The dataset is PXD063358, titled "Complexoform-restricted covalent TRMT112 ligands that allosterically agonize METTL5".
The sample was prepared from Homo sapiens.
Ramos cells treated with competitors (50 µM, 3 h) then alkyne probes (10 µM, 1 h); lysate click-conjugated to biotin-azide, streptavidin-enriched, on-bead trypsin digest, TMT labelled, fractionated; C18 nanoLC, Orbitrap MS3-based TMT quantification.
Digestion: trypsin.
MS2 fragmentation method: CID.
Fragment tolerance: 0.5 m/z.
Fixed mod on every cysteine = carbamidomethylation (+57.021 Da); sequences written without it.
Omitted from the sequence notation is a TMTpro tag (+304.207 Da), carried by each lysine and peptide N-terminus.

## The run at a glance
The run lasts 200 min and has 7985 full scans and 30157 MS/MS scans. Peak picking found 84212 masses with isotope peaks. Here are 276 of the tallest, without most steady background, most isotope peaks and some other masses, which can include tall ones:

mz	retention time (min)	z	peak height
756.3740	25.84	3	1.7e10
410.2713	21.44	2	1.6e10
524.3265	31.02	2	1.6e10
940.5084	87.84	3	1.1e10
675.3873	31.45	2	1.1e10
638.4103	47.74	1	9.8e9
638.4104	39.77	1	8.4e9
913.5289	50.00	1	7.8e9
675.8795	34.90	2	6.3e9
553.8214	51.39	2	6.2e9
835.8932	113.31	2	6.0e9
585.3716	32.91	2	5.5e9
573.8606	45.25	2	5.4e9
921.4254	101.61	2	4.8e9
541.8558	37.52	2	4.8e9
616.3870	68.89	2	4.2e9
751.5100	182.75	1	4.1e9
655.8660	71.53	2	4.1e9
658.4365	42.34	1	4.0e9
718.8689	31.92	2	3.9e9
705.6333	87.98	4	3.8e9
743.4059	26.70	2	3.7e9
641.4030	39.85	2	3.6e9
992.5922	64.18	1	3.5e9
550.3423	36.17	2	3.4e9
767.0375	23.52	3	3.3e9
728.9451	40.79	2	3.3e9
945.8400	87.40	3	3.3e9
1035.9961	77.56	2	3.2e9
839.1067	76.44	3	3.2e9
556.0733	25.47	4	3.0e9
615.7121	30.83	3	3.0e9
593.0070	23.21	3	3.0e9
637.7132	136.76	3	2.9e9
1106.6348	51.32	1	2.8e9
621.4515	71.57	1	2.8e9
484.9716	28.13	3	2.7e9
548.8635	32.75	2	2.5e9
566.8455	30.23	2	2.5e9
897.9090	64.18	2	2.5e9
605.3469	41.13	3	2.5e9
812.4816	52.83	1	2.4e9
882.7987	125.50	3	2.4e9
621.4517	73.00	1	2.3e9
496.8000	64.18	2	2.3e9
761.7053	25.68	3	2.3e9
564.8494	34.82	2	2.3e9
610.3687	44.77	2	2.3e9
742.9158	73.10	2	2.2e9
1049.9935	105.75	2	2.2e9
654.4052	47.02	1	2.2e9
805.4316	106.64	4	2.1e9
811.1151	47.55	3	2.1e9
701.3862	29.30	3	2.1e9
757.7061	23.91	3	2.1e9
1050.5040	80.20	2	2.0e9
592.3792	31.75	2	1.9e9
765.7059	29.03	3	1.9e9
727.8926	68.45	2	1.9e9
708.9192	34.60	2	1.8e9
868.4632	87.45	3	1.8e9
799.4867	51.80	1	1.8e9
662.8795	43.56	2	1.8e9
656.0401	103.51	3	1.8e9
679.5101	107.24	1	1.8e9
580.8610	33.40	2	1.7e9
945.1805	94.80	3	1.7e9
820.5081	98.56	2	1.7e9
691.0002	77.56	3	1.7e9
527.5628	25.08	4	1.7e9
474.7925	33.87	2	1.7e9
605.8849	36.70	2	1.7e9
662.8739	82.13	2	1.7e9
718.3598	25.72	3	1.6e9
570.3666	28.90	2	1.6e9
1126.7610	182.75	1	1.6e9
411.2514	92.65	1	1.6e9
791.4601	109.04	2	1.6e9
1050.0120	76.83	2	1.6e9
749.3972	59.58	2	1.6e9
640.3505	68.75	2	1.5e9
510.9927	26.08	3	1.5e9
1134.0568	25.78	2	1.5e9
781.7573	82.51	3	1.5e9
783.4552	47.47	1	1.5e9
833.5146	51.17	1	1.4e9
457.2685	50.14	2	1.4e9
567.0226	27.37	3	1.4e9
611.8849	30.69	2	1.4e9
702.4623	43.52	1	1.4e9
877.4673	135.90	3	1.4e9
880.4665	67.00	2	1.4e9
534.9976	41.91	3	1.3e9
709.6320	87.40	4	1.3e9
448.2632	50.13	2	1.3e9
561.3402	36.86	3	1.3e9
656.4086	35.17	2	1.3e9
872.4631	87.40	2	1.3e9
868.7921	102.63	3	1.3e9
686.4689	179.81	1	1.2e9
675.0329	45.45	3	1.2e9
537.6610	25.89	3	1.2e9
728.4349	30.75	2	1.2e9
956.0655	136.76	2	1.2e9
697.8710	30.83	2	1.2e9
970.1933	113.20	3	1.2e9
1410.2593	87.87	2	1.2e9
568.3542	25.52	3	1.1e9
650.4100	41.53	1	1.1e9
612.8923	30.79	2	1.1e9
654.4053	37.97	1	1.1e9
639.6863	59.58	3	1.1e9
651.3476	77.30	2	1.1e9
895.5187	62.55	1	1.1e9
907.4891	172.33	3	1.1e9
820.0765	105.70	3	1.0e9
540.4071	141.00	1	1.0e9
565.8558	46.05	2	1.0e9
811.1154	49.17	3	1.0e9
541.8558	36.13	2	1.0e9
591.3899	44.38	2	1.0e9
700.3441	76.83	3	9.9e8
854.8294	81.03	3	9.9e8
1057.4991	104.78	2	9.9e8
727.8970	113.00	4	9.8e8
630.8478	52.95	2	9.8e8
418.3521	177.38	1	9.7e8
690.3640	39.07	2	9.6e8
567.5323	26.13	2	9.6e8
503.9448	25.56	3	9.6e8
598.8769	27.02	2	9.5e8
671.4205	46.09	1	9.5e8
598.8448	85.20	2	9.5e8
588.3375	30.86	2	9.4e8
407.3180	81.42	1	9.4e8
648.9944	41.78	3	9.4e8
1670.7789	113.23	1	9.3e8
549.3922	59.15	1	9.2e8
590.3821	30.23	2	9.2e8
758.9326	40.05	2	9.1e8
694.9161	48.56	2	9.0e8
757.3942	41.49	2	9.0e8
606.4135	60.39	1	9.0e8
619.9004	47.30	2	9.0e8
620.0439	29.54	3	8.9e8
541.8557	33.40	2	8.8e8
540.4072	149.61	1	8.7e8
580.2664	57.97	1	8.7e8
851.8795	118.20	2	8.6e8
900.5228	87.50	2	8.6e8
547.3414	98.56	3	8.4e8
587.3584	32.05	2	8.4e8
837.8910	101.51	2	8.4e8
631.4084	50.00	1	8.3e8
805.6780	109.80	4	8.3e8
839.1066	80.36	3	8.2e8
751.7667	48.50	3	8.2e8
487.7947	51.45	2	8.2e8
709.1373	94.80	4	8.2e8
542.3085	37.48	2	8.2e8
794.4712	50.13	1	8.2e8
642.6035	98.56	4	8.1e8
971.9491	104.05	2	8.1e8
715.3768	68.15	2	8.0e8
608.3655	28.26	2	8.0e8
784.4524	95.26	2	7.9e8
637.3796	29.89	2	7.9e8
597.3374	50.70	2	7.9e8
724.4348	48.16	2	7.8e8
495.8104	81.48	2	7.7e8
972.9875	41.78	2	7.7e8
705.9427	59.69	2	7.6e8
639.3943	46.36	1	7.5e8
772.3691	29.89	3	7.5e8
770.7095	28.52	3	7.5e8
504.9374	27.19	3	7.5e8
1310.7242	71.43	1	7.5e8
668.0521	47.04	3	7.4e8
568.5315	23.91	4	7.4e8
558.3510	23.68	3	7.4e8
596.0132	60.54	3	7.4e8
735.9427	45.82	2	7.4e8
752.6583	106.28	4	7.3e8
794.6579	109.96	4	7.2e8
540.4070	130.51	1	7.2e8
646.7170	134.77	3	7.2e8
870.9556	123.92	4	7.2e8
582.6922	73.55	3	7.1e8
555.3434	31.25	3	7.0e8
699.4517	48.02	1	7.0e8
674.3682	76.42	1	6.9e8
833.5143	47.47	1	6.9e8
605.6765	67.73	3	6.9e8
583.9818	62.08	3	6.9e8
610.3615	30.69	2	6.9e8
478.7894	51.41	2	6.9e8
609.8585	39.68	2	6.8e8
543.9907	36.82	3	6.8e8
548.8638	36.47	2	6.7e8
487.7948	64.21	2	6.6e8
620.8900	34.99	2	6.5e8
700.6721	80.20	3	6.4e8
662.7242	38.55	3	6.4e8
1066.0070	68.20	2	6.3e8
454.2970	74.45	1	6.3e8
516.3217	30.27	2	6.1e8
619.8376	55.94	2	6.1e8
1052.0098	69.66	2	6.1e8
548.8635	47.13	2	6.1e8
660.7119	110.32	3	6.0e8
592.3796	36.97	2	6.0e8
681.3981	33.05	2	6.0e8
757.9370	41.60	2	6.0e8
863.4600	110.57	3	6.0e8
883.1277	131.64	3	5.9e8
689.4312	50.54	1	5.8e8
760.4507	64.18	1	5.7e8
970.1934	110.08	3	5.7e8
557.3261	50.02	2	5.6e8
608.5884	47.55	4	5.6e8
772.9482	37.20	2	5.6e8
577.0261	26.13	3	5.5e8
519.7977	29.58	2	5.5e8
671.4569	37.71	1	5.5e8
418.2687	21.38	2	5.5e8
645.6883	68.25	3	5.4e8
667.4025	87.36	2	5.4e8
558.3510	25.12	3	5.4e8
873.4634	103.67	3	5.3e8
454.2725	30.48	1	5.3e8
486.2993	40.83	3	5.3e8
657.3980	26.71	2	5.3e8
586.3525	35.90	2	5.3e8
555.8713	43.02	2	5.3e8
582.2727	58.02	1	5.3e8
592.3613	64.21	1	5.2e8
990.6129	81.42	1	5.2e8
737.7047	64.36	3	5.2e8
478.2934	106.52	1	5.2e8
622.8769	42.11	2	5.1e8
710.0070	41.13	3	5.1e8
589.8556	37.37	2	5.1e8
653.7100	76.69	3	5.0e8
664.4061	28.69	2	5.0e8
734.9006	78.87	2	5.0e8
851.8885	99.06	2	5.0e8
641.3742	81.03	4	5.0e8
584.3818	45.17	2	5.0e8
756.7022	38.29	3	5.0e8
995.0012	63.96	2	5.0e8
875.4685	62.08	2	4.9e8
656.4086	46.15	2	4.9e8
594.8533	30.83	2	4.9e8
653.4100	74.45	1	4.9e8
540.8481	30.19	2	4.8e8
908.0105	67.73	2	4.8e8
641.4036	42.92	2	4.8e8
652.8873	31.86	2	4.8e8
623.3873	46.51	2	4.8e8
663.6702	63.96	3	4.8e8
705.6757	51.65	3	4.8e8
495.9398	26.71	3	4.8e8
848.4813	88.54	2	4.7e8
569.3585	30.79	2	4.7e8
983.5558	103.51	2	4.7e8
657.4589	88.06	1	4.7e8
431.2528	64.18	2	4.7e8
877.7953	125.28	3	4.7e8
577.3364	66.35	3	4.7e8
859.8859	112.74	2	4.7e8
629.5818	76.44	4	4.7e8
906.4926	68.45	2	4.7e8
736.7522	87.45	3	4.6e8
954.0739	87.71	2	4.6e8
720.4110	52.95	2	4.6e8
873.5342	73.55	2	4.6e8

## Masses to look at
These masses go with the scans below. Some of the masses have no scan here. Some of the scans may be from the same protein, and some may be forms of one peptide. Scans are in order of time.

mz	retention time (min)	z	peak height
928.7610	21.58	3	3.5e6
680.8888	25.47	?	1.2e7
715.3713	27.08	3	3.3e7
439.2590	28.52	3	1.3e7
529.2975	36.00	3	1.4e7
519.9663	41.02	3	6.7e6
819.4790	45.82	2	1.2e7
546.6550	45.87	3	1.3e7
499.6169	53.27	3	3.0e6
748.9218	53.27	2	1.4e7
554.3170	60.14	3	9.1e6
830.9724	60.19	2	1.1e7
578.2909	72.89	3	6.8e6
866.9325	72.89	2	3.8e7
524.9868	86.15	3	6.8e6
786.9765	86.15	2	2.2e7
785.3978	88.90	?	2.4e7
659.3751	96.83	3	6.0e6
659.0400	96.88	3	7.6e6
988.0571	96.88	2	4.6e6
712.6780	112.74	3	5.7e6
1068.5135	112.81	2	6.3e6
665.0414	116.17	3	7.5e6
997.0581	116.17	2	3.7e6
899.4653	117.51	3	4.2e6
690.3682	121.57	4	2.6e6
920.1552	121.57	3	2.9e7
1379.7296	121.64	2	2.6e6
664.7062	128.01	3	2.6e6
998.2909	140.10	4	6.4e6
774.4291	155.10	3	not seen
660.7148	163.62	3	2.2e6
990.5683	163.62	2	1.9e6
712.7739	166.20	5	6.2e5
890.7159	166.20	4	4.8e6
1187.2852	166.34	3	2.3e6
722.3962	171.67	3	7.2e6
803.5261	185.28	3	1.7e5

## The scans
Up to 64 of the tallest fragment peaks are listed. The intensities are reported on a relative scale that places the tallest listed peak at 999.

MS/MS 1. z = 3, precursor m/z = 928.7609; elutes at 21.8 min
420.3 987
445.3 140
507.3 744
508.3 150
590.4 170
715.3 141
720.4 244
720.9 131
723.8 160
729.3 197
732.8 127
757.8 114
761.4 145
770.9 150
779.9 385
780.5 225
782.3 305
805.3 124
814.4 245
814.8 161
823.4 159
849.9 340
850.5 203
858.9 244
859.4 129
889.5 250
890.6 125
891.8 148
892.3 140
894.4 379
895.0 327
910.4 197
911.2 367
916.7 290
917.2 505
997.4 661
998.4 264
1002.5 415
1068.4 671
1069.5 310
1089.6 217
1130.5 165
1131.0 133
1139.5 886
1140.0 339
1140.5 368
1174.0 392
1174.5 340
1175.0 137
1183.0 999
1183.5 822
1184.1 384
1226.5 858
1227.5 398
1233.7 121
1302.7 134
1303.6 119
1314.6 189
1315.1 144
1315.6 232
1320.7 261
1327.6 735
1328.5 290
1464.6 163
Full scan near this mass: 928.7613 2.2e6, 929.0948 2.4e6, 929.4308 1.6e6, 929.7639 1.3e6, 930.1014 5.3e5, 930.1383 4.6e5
Fragment annotation:
420.3	y4 or b1
507.3	y5
508.3	y5+i
590.4	b3
720.4	b12-H2O(2+)
723.8	y14-H2O(2+)
729.3	b12(2+)
732.8	y14(2+)
761.4	b5
770.9	b13-H2O(2+)
779.9	b13(2+)
782.3	y7
805.3	y16(2+)
814.4	b14-H2O(2+)
823.4	b14(2+)
849.9	b15-H2O(2+)
858.9	b15(2+)
889.5	b6
890.6	b6+i
891.8	y18(2+)
894.4	b16(2+)
910.4	y8
997.4	y9
998.4	y9+i
1068.4	y10
1089.6	b8
1139.5	y11
1140.0	b20(2+)
1174.0	b21-H2O(2+) or y24-H2O(2+)
1183.0	y24(2+) or b21(2+)
1226.5	y12
1227.5	y12+i
1233.7	b10
1302.7	b11-H2O
1303.6	b11-H2O+i
1320.7	b11
1327.6	y13
1328.5	y13+i
1464.6	y14
Potential peptides:
1) N[+0.9840]GLGNQLSSGSHTSAASQCDSASSR - moderate
From: Threonylcarbamoyladenosine tRNA methylthiotransferase (CDKAL1, Q5VV42), if the peptide is right

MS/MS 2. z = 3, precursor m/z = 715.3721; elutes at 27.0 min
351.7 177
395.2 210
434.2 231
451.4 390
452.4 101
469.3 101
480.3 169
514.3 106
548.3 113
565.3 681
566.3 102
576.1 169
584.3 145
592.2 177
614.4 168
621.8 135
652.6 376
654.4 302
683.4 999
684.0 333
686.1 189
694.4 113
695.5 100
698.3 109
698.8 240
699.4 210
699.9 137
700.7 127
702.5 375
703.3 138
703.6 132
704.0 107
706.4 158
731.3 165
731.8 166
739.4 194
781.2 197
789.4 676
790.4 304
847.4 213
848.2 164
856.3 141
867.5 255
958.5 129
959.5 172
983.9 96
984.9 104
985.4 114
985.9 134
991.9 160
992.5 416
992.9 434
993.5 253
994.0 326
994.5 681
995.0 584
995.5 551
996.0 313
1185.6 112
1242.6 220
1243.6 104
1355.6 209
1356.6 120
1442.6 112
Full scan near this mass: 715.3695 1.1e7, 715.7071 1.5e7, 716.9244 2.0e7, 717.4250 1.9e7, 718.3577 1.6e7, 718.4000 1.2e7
Fragment annotation:
351.7	y3(2+)
395.2	y4(2+)
434.2	b1
451.4	y1
452.4	y1+i
469.3	y10(3+)
480.3	y6(2+)
548.3	y2-NH3
565.3	y2
566.3	y2+i
584.3	b8-H2O(2+)
592.2	b3
621.8	b9(2+)
694.4	y10-H2O(2+)
702.5	y3
739.4	b4
789.4	y4
847.4	b13(2+)
856.3	y13(2+)
867.5	b5
959.5	y6
1185.6	b8
1242.6	b9
1243.6	b9+i
1355.6	b10
1356.6	b10+i
1442.6	b11
Potential peptides:
1) ETGFQCSAGISHNK - very strong
From: DNA polymerase eta (POLH, Q9Y253)

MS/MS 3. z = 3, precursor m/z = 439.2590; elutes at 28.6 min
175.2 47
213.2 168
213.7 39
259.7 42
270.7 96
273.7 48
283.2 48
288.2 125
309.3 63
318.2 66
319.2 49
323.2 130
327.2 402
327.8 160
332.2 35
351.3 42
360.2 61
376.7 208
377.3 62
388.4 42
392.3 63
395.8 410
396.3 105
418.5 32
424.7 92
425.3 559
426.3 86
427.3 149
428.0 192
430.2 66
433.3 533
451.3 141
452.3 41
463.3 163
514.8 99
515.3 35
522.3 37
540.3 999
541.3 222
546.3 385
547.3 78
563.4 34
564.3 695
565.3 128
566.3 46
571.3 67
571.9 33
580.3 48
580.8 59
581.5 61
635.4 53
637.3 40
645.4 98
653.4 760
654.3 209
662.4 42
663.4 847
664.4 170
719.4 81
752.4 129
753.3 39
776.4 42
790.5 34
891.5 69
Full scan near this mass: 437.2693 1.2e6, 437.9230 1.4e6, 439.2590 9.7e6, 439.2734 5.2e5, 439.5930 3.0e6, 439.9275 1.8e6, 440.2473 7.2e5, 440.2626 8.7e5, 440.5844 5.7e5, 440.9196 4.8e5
Fragment annotation:
175.2	y1
213.2	y3(2+)
270.7	y4(2+)
288.2	y2
323.2	b4-H2O(2+)
327.2	y5(2+)
332.2	b4(2+)
376.7	y6(2+)
392.3	b1
425.3	y3
426.3	y3+i
427.3	y7(2+)
433.3	prec-H2O(3+)
463.3	b2
514.8	b7(2+)
522.3	y4-H2O
540.3	y4
541.3	y4+i
546.3	b3-H2O
547.3	b3-H2O+i
564.3	b3
565.3	b3+i
571.3	b8(2+)
645.4	b4-H2O
653.4	y5
654.3	y5+i
663.4	b4
664.4	b4+i
752.4	y6
753.3	y6+i
776.4	b5
891.5	b6
Potential peptides:
1) SATVIDHLR - very strong
From: Dimethyladenosine transferase 2, mitochondrial (TFB2M, Q9H5Q4)

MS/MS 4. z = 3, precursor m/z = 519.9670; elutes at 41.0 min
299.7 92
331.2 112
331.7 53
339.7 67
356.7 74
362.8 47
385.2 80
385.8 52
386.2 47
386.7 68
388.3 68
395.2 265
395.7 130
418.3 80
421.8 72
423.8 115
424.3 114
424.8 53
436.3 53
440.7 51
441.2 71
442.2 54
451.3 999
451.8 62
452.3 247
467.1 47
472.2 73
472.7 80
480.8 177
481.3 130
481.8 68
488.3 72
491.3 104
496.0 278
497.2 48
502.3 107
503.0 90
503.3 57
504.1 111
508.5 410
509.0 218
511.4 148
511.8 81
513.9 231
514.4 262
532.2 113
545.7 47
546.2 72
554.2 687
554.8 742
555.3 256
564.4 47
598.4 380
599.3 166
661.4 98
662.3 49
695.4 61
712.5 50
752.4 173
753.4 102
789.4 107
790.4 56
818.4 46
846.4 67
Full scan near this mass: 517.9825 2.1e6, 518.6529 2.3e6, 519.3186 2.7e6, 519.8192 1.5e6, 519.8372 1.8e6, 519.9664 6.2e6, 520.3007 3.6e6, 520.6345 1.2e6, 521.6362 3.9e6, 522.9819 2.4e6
Fragment annotation:
299.7	y2(2+)
385.2	y4(2+)
395.2	b4(2+)
418.3	b1
423.8	b5(2+)
451.3	y1
480.8	b6(2+)
513.9	y6(2+)
532.2	b2
554.8	b7(2+)
598.4	y2
599.3	y2+i
661.4	b3
662.3	b3+i
712.5	y3
789.4	b4
790.4	b4+i
846.4	b5
Potential peptides:
1) LNEQGNFK - very strong
From: E3 ubiquitin-protein ligase RBBP6 (RBBP6, Q7Z6E9)

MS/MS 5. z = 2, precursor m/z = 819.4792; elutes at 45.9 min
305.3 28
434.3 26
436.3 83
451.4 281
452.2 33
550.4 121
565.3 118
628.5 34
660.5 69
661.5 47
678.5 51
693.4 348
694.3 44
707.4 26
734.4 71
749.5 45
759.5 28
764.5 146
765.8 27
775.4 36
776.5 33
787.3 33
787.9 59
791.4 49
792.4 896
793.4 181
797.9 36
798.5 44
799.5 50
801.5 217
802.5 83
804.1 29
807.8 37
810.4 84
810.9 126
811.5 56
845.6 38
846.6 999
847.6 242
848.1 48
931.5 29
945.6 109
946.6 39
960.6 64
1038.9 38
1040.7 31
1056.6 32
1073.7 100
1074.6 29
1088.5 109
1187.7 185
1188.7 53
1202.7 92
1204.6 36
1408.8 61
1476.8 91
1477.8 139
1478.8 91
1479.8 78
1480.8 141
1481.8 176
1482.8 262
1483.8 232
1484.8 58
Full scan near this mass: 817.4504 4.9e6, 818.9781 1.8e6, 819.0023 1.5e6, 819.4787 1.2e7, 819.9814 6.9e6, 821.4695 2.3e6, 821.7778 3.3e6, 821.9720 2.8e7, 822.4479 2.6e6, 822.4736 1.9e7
Fragment annotation:
434.3	y1-NH3
436.3	b1
451.4	y1
452.2	y1+i
550.4	y2
565.3	b2
660.5	y3-H2O
678.5	y3
693.4	b3
694.3	b3+i
749.5	y4
764.5	a4
775.4	b4-NH3
792.4	b4
793.4	b4+i
810.4	prec-H2O(2+)
846.6	y5
847.6	y5+i
945.6	y6
946.6	y6+i
960.6	b6
1056.6	y7-NH3
1073.7	y7
1074.6	y7+i
1088.5	b7
1187.7	b8
1188.7	b8+i
1202.7	y8
Potential peptides:
1) MEQVPAQVK - very strong
From: Threonylcarbamoyladenosine tRNA methylthiotransferase (CDKAL1, Q5VV42)

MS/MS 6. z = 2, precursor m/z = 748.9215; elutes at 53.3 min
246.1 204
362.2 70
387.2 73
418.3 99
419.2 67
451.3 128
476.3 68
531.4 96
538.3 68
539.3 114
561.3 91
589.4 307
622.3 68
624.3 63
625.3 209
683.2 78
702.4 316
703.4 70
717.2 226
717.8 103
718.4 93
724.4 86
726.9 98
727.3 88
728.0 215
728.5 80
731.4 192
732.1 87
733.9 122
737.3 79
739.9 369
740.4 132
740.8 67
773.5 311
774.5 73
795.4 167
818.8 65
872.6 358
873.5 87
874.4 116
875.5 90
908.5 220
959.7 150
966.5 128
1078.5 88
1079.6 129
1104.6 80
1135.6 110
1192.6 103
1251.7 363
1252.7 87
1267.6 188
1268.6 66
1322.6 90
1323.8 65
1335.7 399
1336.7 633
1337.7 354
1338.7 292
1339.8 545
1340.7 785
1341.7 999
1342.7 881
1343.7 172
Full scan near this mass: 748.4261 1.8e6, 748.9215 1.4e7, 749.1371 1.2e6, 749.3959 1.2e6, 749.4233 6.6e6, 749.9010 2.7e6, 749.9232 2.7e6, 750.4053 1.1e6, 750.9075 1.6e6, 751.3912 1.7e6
Fragment annotation:
246.1	y2
362.2	b1
476.3	b3
538.3	y4
561.3	a4
589.4	b4
625.3	y5
702.4	b5
703.4	b5+i
724.4	y6
739.9	prec-H2O(2+)
773.5	b6
774.5	b6+i
795.4	y7
872.6	b7
873.5	b7+i
908.5	y8
959.7	b8
1078.5	y10
1104.6	b9-H2O
1135.6	y11
1251.7	b10
1252.7	b10+i
1322.6	b11
1323.8	b11+i
Potential peptides:
1) GGGIIAVSYEAR - very strong
From: DNA polymerase eta (POLH, Q9Y253)

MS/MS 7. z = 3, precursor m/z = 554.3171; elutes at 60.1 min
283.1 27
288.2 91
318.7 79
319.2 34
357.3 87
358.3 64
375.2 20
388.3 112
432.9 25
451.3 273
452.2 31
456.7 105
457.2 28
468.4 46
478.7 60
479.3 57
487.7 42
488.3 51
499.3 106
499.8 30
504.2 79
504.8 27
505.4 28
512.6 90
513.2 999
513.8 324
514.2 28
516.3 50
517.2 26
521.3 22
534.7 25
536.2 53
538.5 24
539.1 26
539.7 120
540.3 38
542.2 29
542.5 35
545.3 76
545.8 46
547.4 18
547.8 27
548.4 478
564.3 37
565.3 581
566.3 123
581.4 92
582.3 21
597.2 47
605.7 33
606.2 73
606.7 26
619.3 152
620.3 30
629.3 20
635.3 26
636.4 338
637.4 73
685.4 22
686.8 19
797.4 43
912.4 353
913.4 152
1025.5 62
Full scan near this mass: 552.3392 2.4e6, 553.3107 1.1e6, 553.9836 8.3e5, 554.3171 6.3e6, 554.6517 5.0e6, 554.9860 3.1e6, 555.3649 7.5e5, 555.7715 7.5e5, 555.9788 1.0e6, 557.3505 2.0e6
Fragment annotation:
318.7	y3(2+)
451.3	y1
452.2	y1+i
456.7	b5(2+)
468.4	b1
513.2	b6(2+)
539.7	b7-H2O(2+)
547.4	y2-H2O
548.4	prec-H2O(3+)
565.3	y2
566.3	y2+i
581.4	b2
582.3	b2+i
619.3	y3-NH3
620.3	y3-NH3+i
636.4	y3
637.4	y3+i
797.4	b4
912.4	b5
913.4	b5+i
1025.5	b6
Potential peptides:
1) YLSEDIANK - very strong
From: 2-hydroxyacylsphingosine 1-beta-galactosyltransferase (UGT8, Q16880)

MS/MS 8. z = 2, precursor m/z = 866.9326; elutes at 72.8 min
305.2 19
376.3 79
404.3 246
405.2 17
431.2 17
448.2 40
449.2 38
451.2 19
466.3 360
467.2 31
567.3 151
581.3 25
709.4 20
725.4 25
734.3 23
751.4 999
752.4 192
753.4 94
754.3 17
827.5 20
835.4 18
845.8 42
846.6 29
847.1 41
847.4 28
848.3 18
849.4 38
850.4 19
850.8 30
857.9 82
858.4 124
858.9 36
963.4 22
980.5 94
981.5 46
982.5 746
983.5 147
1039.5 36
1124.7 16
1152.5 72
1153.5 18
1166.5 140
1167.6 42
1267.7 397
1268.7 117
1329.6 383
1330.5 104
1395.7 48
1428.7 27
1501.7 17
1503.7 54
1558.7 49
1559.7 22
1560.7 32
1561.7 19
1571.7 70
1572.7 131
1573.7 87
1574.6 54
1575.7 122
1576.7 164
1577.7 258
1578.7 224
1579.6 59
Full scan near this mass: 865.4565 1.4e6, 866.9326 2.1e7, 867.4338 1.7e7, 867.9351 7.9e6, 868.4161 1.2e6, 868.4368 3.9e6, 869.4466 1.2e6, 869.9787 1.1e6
Fragment annotation:
404.3	b1
405.2	b1+i
448.2	y3-H2O
466.3	y3
467.2	y3+i
567.3	b2
581.3	y4
725.4	a3
734.3	y6-NH3
751.4	y6
752.4	y6+i
753.4	b3
754.3	b3+i
857.9	prec-H2O(2+)
963.4	y8-NH3
980.5	y8
981.5	y8+i
982.5	b5
983.5	b5+i
1039.5	b6
1152.5	b7
1153.5	b7+i
1166.5	y9
1167.6	y9+i
1267.7	b8
1268.7	b8+i
1329.6	y10
1330.5	y10+i
1395.7	b9
1558.7	b10
1559.7	b10+i
Potential peptides:
1) VYWNDGLDQYR - very strong
From: Bifunctional 3'-phosphoadenosine 5'-phosphosulfate synthase 1 (PAPSS1, O43252)

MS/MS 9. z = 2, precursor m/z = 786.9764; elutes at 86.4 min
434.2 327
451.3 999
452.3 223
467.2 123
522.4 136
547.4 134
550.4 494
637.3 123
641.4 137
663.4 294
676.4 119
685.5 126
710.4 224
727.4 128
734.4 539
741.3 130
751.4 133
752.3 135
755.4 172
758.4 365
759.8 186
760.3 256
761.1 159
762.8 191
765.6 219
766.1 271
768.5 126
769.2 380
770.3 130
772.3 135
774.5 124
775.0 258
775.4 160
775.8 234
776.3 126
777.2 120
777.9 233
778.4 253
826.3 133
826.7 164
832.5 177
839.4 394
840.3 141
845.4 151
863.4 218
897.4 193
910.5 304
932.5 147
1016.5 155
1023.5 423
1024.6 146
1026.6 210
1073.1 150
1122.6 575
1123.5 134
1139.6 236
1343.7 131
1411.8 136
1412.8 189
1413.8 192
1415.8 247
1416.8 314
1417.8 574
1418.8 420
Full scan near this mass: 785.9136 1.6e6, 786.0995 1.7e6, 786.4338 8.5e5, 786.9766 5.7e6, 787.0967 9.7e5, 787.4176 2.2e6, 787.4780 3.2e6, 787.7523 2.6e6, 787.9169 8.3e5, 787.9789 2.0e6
Fragment annotation:
434.2	b1
451.3	y1
452.3	y1+i
547.4	b2
550.4	y2
663.4	y3
710.4	b3
734.4	y4
777.9	prec-H2O(2+)
839.4	b4
840.3	b4+i
863.4	y5
910.5	b5
1023.5	b6
1024.6	b6+i
1026.6	y6
1122.6	b7
1123.5	b7+i
1139.6	y7
Potential peptides:
1) ELYEALVK - very strong
From: 2-hydroxyacylsphingosine 1-beta-galactosyltransferase (UGT8, Q16880)

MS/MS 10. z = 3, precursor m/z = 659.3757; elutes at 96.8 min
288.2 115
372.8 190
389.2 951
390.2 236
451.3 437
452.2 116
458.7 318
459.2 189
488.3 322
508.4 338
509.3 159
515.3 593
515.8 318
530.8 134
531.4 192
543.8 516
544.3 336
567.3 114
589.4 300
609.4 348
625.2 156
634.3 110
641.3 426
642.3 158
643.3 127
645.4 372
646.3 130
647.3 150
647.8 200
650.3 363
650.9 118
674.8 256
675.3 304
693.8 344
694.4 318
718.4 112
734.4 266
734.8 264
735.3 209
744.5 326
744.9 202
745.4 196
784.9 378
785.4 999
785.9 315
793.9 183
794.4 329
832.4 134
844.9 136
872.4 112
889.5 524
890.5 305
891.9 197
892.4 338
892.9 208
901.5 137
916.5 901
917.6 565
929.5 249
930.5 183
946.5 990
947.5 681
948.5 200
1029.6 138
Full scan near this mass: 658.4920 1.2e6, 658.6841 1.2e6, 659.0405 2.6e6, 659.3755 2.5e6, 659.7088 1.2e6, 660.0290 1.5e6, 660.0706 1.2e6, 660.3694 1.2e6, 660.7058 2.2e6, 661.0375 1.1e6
Fragment annotation:
288.2	y2
389.2	y3
390.2	y3+i
488.3	y4
530.8	y10(2+)
531.4	b2
543.8	b8(2+)
589.4	y5
645.4	b3
646.3	b3+i
693.8	b11(2+)
718.4	y6
744.5	b4 or b12(2+)
794.4	b13(2+)
832.4	y7
872.4	y8-NH3
889.5	y8
890.5	y8+i
901.5	b15(2+)
916.5	b6
917.6	b6+i
929.5	y9-NH3
930.5	y9-NH3+i
946.5	y9
947.5	y9+i
1029.6	b7
Potential peptides:
1) ILNVGDIGGNETVTLR isolated at M+1 - very strong
From: Protein-glutamine gamma-glutamyltransferase K (TGM1, P22735)

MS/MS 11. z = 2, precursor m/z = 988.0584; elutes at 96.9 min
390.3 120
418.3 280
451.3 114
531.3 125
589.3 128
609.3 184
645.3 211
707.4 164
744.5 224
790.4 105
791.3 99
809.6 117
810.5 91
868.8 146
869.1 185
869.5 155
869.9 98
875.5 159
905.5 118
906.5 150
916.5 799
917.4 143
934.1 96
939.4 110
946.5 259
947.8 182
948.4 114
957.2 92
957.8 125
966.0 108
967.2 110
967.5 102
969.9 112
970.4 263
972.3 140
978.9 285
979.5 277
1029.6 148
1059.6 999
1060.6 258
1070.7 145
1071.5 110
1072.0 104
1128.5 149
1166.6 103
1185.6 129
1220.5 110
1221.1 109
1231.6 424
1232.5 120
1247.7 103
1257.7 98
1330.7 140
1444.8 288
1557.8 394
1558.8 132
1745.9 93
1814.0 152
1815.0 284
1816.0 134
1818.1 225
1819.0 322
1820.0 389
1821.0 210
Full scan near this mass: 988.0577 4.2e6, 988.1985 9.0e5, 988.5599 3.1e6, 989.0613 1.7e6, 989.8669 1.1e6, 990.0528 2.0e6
Fragment annotation:
390.3	a1
418.3	b1
531.3	b2
589.3	y5
645.3	b3
744.5	b4
916.5	b6
917.4	b6+i
946.5	y9
978.9	prec-H2O(2+)
1029.6	b7
1059.6	y10
1060.6	y10+i
1231.6	y12
1232.5	y12+i
1257.7	b10
1330.7	y13
1444.8	y14
1557.8	y15
1558.8	y15+i
Potential peptides:
1) ILNVGDIGGNETVTLR - very strong
From: Protein-glutamine gamma-glutamyltransferase K (TGM1, P22735)

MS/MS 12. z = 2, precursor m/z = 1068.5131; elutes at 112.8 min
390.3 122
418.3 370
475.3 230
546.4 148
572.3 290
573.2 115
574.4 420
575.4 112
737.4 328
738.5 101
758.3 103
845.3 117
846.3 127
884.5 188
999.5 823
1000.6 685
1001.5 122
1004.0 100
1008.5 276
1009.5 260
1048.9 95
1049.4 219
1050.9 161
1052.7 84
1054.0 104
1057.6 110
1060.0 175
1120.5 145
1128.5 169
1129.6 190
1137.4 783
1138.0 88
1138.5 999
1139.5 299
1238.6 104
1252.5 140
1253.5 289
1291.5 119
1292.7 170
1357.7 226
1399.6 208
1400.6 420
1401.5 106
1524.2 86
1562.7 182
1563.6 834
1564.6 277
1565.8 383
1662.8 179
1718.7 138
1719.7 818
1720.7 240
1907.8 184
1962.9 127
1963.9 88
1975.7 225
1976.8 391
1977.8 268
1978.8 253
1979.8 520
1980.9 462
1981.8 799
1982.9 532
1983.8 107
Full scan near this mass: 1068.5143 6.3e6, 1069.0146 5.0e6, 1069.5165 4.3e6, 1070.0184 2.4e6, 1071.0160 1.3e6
Fragment annotation:
390.3	a1
418.3	b1
475.3	b2
546.4	a3
572.3	y4
573.2	y4+i
574.4	b3
575.4	b3+i
737.4	b4
738.5	b4+i
758.3	y6
845.3	y7
884.5	b5
999.5	b6
1008.5	y8
1120.5	y9-NH3
1128.5	b7
1137.4	y9
1252.5	y10
1291.5	b8
1399.6	y11
1562.7	y12
1718.7	y14
Potential peptides:
1) LGVYFDEYSGESFYR - very strong
From: Probable arginine--tRNA ligase, mitochondrial (RARS2, Q5T160)

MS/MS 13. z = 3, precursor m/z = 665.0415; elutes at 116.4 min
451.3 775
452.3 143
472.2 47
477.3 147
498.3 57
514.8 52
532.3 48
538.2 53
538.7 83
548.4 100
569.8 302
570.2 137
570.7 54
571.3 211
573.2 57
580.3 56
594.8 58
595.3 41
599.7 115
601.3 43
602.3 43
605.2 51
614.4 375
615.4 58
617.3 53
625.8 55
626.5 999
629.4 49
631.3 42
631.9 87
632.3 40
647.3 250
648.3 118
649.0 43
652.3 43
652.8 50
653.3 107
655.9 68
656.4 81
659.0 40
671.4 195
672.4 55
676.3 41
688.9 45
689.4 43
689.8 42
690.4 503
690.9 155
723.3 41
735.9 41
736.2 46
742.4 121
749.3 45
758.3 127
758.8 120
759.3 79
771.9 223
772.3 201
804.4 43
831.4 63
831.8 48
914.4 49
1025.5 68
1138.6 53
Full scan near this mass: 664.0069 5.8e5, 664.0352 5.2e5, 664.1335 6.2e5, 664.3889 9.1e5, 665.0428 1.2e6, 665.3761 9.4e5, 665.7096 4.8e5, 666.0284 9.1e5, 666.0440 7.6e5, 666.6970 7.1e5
Fragment annotation:
451.3	y1
452.3	y1+i
569.8	b7(2+)
614.4	y2
615.4	y2+i
626.5	b8(2+)
671.4	y3
672.4	y3+i
690.4	b10(2+)
742.4	y4
771.9	b11(2+)
1025.5	b6
1138.6	b7
Potential peptides:
1) IFDSEEILAGYK - strong
From: Asparagine--tRNA ligase, cytoplasmic (NARS1, O43776)

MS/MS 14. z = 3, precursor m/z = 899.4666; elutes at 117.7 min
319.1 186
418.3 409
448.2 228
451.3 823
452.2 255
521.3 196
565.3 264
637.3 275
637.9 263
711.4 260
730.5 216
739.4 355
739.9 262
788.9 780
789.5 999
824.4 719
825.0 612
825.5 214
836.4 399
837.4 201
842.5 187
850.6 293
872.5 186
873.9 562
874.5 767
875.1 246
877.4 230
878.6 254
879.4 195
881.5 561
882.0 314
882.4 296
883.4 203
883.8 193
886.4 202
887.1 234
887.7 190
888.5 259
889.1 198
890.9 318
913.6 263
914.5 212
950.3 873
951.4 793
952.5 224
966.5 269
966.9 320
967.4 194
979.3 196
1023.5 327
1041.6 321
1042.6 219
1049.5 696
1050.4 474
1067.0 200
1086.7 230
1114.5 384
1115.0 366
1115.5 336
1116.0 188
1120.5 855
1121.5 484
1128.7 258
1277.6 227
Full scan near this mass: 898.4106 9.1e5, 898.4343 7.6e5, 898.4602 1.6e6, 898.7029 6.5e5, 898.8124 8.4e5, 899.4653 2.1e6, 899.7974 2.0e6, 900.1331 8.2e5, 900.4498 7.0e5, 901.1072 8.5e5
Fragment annotation:
319.1	y3
418.3	b1
448.2	y4
730.5	b12-H2O(2+)
739.4	b12(2+)
788.9	b13(2+)
824.4	b14(2+)
836.4	y7
837.4	y7+i
842.5	b5
874.5	b15(2+)
913.6	b6
950.3	y8
1041.6	b8
1042.6	b8+i
1049.5	y9
1050.4	y9+i
1120.5	y10
1121.5	y10+i
1128.7	b9
Potential peptides:
1) LPLTLAGASYEGVAVNDCIESGR - very strong
From: Protoporphyrinogen oxidase (PPOX, P50336)

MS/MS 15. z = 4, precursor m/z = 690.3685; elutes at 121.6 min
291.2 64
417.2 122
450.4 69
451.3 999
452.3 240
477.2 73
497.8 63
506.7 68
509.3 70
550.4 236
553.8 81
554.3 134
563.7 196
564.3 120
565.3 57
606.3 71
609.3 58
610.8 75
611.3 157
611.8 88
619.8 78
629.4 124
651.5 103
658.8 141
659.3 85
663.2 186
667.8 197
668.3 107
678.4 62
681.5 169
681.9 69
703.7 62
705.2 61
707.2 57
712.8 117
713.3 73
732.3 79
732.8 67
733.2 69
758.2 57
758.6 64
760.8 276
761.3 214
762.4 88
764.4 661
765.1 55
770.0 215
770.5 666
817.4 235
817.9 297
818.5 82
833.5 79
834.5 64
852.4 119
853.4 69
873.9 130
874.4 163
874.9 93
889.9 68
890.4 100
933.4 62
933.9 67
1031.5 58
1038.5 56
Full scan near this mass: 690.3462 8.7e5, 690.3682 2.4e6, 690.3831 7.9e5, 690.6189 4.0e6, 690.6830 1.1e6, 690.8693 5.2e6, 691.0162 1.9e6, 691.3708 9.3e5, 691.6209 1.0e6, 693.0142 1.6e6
Fragment annotation:
451.3	y1
452.3	y1+i
550.4	y2
611.3	b9(2+)
651.5	y3
658.8	b10-H2O(2+)
667.8	b10(2+)
712.8	y9(2+)
817.4	b12(2+)
833.5	b5
874.4	b13(2+)
Potential peptides:
1) ITENASDADLWLLNSCTVK - very strong
From: Threonylcarbamoyladenosine tRNA methylthiotransferase (CDKAL1, Q5VV42)

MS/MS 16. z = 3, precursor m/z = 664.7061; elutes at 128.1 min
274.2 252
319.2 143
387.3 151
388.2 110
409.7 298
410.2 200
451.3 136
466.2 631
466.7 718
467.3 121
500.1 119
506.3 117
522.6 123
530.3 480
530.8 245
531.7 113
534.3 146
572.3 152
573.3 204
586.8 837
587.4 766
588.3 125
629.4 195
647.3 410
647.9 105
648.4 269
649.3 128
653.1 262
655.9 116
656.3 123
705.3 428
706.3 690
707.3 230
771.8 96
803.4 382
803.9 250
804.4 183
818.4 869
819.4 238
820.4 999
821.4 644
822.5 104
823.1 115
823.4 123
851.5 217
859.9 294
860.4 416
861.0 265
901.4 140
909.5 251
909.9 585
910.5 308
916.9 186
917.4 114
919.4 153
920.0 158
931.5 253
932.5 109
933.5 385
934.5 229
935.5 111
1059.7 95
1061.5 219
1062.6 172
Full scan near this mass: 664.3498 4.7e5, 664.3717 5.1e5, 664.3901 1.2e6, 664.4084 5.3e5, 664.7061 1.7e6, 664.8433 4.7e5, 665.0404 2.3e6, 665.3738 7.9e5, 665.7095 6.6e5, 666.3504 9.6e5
Fragment annotation:
274.2	y2
387.3	y3
530.3	b7(2+)
534.3	y4
586.8	b8(2+)
705.3	b4
706.3	y6
707.3	y6+i
803.4	b12(2+)
818.4	b5
819.4	b5+i
820.4	y7
821.4	y7+i
860.4	b13(2+)
909.9	b14(2+)
931.5	b6
932.5	b6+i
933.5	y8
934.5	y8+i
1061.5	y9
1062.6	y9+i
Potential peptides:
1) EAEALLQLNGDFLVR - very strong
From: SHC-transforming protein 1 (SHC1, P29353)

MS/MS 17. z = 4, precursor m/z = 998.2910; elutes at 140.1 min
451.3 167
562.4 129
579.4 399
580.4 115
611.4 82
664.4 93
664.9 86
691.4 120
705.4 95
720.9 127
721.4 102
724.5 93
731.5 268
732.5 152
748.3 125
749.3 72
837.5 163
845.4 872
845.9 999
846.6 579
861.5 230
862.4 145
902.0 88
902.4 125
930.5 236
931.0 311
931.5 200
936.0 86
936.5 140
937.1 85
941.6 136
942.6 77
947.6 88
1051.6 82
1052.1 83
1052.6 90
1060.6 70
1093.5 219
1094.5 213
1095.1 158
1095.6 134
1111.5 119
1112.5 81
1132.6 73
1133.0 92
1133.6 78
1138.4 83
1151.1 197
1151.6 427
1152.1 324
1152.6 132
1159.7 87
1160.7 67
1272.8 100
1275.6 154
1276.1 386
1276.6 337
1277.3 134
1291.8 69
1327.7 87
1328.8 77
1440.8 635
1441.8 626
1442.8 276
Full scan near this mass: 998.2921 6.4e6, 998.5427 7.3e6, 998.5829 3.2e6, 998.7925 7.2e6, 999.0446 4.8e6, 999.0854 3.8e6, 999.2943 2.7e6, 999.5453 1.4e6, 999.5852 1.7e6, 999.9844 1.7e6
Fragment annotation:
451.3	y1
562.4	y2-NH3
579.4	y2
580.4	y2+i
731.5	b4
732.5	b4+i
845.9	y13(2+)
902.0	y14(2+)
931.0	y15(2+)
941.6	b6
942.6	b6+i
1052.1	y17(2+)
1095.1	b18(2+)
1133.0	y18(2+)
1151.6	b19(2+)
1276.1	y21(2+)
1327.7	b10
1328.8	b10+i
1440.8	b11
Potential peptides:
1) LQGQPISADLLPSTYIEGLPQGPTTAEETVQK - strong
From: DNA polymerase eta (POLH, Q9Y253)

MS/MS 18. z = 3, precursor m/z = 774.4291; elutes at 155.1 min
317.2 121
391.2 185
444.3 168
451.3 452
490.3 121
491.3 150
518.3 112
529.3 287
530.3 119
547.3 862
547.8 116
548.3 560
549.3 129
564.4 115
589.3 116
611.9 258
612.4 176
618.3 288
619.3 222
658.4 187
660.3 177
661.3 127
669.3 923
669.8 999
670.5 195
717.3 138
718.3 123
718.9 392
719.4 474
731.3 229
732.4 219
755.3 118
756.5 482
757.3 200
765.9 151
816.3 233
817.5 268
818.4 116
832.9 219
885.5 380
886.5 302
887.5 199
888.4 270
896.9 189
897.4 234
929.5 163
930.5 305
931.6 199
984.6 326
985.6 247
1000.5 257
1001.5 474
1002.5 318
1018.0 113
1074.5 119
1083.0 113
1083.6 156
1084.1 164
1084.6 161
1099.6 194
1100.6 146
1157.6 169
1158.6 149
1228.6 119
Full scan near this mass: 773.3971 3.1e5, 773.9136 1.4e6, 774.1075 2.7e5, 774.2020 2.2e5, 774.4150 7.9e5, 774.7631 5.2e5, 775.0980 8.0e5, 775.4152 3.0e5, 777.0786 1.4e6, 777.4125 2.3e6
Fragment annotation:
317.2	b3(2+)
490.3	a2
518.3	b2
529.3	y4
530.3	y4+i
547.3	b7(2+)
611.9	b8(2+)
658.4	y5
669.8	b9(2+)
719.4	b10(2+)
885.5	y7
897.4	b13(2+)
984.6	y8
985.6	y8+i
1018.0	b15(2+)
1074.5	b16(2+)
1099.6	y9
1100.6	y9+i
1228.6	y10
Potential peptides:
1) RGDVTFLEDVLNEIQLR - very strong
From: Probable arginine--tRNA ligase, mitochondrial (RARS2, Q5T160)

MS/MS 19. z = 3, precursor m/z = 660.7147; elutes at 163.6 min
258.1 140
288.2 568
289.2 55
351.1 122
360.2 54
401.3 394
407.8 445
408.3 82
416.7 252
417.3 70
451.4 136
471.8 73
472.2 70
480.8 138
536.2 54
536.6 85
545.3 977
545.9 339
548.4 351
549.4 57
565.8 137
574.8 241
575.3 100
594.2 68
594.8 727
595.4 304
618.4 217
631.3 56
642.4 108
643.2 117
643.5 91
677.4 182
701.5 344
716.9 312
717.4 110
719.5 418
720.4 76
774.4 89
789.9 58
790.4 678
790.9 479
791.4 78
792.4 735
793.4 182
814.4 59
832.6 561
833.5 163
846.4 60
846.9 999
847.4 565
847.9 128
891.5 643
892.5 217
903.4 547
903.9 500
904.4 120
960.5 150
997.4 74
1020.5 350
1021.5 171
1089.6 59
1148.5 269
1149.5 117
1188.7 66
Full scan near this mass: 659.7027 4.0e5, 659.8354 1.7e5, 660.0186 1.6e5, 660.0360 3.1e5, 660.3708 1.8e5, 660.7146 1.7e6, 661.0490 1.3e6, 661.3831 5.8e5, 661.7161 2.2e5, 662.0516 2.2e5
Fragment annotation:
288.2	y2
401.3	y3
480.8	b6(2+)
536.6	b7-H2O(2+)
545.3	b7(2+)
548.4	y4
549.4	y4+i
565.8	y9-H2O(2+)
574.8	y9(2+)
594.8	b8(2+)
618.4	b3
631.3	y10(2+)
677.4	y5
701.5	b4-H2O
716.9	b10(2+)
719.5	b4
720.4	b4+i
774.4	y6-H2O
790.4	b11(2+)
792.4	y6
793.4	y6+i
832.6	b5
833.5	b5+i
846.9	b12(2+)
891.5	y7
892.5	y7+i
903.4	b13(2+)
960.5	b6
1020.5	y8
1021.5	y8+i
1089.6	b7
1148.5	y9
1149.5	y9+i
1188.7	b8
Potential peptides:
1) SLLTIQEVDEFLLR - very strong
From: DNA ligase 3 (LIG3, P49916)

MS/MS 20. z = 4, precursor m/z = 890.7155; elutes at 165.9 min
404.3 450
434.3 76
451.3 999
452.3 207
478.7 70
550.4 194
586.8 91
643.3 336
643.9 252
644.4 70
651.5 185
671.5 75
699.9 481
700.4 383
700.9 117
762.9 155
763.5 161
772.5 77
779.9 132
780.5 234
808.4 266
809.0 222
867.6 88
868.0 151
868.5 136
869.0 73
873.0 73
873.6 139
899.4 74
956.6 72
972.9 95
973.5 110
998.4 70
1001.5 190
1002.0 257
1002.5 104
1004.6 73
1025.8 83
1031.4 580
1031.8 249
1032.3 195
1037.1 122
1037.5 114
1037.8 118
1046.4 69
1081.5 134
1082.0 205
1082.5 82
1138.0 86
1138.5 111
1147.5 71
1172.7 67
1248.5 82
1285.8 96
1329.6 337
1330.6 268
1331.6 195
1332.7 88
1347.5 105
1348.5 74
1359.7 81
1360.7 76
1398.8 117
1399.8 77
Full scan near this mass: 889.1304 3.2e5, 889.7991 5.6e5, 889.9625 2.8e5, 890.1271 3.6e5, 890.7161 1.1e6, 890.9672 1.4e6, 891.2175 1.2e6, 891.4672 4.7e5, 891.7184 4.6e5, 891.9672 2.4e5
Fragment annotation:
404.3	b1
451.3	y1
452.3	y1+i
550.4	y2
651.5	y3
671.5	b4
699.9	b11(2+)
763.5	y4-NH3
772.5	b5
780.5	y4
808.4	b13(2+)
867.6	b6-H2O
873.0	b14-H2O(2+)
899.4	y13(2+)
956.6	b7
972.9	y14(2+)
1002.0	y15(2+)
1082.0	y16(2+)
1138.5	y17(2+)
1172.7	b9
1285.8	b10
1398.8	b11
1399.8	b11+i
Potential peptides:
1) VPGITIATDIICGFPGETDQDFQETVK - very strong
From: Threonylcarbamoyladenosine tRNA methylthiotransferase (CDKAL1, Q5VV42)

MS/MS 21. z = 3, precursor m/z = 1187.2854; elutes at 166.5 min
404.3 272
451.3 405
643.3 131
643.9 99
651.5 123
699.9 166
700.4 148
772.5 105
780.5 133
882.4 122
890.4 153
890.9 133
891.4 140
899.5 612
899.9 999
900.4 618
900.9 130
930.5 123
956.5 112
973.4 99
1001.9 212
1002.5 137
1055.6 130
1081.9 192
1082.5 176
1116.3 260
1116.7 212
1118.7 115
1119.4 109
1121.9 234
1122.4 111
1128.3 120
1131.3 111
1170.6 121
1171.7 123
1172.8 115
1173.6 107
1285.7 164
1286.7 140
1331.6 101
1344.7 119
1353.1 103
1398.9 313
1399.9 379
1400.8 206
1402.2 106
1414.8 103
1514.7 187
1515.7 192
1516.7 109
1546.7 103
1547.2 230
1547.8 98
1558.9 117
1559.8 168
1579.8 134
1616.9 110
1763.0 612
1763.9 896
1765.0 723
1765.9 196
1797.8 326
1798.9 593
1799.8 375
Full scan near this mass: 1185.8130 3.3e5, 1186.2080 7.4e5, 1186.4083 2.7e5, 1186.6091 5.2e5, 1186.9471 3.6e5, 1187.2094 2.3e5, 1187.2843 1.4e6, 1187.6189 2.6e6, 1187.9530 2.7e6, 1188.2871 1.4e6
The same neutral mass as scan 20, at another charge. Recurring here: that scan's b10, b11, y1, y3, y4, y13(2+), y15(2+) and y16(2+).
Fragment annotation:
404.3	b1
451.3	y1
651.5	y3
772.5	b5
780.5	y4
882.4	b14(2+)
899.5	y13(2+)
930.5	b15(2+)
956.5	b7
973.4	y14(2+)
1001.9	y15(2+)
1055.6	y6
1081.9	y16(2+)
1170.6	y7
1285.7	b10
1286.7	b10+i
1398.9	b11
1514.7	y10
1515.7	y10+i
1558.9	b12
1763.0	b14
1797.8	y13
Potential peptides:
1) VPGITIATDIICGFPGETDQDFQETVK - very strong
From: Threonylcarbamoyladenosine tRNA methylthiotransferase (CDKAL1, Q5VV42)

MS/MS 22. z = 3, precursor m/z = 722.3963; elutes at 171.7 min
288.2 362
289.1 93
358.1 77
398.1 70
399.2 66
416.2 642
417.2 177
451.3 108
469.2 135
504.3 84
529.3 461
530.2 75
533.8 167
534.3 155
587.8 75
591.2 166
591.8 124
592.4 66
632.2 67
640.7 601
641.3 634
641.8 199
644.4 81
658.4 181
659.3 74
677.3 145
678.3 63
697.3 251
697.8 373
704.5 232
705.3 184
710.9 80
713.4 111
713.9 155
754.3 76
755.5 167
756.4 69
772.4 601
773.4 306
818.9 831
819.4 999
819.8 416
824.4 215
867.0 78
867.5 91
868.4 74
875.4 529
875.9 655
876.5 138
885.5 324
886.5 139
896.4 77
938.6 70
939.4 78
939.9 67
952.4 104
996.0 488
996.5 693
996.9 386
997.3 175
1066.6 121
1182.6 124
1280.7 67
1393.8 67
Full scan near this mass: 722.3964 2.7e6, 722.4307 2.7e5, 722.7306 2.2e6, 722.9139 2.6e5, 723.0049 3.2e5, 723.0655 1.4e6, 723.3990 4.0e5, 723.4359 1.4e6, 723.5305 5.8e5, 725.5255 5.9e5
Relative to scan 18, the neutral mass is about 156.10 Da lighter. Shared peaks include that scan's y4, y5 and y7. Moved by the same mass, divided by the ion's charge: scan 18's b8(2+) to 533.8 (b7(2+) here), b13(2+) to 819.4 (b12(2+) here), b16(2+) to 996.5 (b15(2+) here).
Fragment annotation:
288.2	y2
416.2	y3
417.2	y3+i
529.3	y4
530.2	y4+i
533.8	b7(2+)
591.2	b8(2+)
640.7	b9(2+)
658.4	y5
677.3	b4
678.3	b4+i
697.8	b10(2+)
755.5	y6-NH3
756.4	y6-NH3+i
772.4	y6
773.4	y6+i
819.4	b12(2+)
824.4	b5
867.5	y7-H2O
875.9	b13(2+)
885.5	y7
886.5	y7+i
939.4	b14(2+)
996.5	b15(2+)
1066.6	b7
1280.7	b9
1393.8	b10
Potential peptides:
1) GDVTFLEDVLNEIQLR - very strong
From: Probable arginine--tRNA ligase, mitochondrial (RARS2, Q5T160)

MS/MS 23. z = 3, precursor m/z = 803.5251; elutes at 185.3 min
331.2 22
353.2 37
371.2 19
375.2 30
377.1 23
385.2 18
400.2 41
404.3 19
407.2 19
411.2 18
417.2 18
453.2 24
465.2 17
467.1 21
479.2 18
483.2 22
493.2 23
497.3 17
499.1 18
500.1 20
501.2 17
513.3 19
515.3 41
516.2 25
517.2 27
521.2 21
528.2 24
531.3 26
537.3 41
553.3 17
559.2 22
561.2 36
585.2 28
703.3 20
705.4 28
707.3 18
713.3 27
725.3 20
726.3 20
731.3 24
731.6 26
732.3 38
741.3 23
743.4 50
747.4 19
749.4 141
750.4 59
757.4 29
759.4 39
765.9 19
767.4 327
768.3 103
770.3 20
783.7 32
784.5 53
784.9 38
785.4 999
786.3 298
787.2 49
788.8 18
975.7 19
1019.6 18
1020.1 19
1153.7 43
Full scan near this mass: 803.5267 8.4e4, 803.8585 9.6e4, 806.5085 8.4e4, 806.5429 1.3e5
Fragment annotation: none made
Potential peptides: no peptide assigned

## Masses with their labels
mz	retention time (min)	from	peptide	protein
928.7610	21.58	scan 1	N[+0.9840]GLGNQLSSGSHTSAASQCDSASSR (uncertain)	CDKAL1, if the peptide is right
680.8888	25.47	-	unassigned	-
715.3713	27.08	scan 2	ETGFQCSAGISHNK	POLH
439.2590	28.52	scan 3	SATVIDHLR	TFB2M
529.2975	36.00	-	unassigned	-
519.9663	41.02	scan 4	LNEQGNFK	RBBP6
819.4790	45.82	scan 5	MEQVPAQVK	CDKAL1
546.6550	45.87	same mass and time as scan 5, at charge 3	MEQVPAQVK	CDKAL1
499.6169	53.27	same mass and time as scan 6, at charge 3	GGGIIAVSYEAR	POLH
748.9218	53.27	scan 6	GGGIIAVSYEAR	POLH
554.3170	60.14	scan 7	YLSEDIANK	UGT8
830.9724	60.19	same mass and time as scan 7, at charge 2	YLSEDIANK	UGT8
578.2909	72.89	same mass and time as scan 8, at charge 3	VYWNDGLDQYR	PAPSS1
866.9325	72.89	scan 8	VYWNDGLDQYR	PAPSS1
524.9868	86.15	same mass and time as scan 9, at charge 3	ELYEALVK	UGT8
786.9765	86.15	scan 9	ELYEALVK	UGT8
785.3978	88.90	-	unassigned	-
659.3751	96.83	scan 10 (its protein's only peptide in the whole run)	ILNVGDIGGNETVTLR isolated at M+1	TGM1 (rests on one peptide)
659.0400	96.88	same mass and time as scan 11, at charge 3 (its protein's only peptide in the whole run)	ILNVGDIGGNETVTLR	TGM1 (rests on one peptide)
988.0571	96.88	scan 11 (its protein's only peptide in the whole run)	ILNVGDIGGNETVTLR	TGM1 (rests on one peptide)
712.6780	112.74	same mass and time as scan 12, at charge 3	LGVYFDEYSGESFYR	RARS2
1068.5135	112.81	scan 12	LGVYFDEYSGESFYR	RARS2
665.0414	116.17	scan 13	IFDSEEILAGYK	NARS1
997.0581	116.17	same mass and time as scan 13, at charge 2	IFDSEEILAGYK	NARS1
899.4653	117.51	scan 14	LPLTLAGASYEGVAVNDCIESGR	PPOX
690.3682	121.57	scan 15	ITENASDADLWLLNSCTVK	CDKAL1
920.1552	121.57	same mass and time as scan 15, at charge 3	ITENASDADLWLLNSCTVK	CDKAL1
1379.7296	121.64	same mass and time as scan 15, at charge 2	ITENASDADLWLLNSCTVK	CDKAL1
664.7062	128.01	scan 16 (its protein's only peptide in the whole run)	EAEALLQLNGDFLVR	SHC1 (rests on one peptide)
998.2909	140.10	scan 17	LQGQPISADLLPSTYIEGLPQGPTTAEETVQK	POLH
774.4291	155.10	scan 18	RGDVTFLEDVLNEIQLR	RARS2
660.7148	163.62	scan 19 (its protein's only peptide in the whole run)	SLLTIQEVDEFLLR	LIG3 (rests on one peptide)
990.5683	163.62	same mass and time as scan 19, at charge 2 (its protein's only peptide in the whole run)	SLLTIQEVDEFLLR	LIG3 (rests on one peptide)
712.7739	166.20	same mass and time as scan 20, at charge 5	VPGITIATDIICGFPGETDQDFQETVK	CDKAL1
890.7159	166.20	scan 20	VPGITIATDIICGFPGETDQDFQETVK	CDKAL1
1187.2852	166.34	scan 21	VPGITIATDIICGFPGETDQDFQETVK	CDKAL1
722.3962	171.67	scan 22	GDVTFLEDVLNEIQLR	RARS2
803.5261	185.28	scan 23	unassigned	-

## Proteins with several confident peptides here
- Scans 2, 6 and 17: 3 peptides of DNA polymerase eta (POLH, Q9Y253). These scans cover residues 44-55, 132-163 and 207-220 of its 713 residues.
- Scans 5, 15, 20 and 21: 3 peptides of Threonylcarbamoyladenosine tRNA methylthiotransferase (CDKAL1, Q5VV42). These scans cover residues 94-112, 353-379 and 405-413 of its 579 residues. Scan 1 may belong here too.
- Scans 7 and 9: 2 peptides of 2-hydroxyacylsphingosine 1-beta-galactosyltransferase (UGT8, Q16880). These scans cover residues 299-307 and 408-415 of its 541 residues.
- Scans 12, 18 and 22: 3 peptides of Probable arginine--tRNA ligase, mitochondrial (RARS2, Q5T160). These scans cover residues 259-273 and 387-403 of its 578 residues.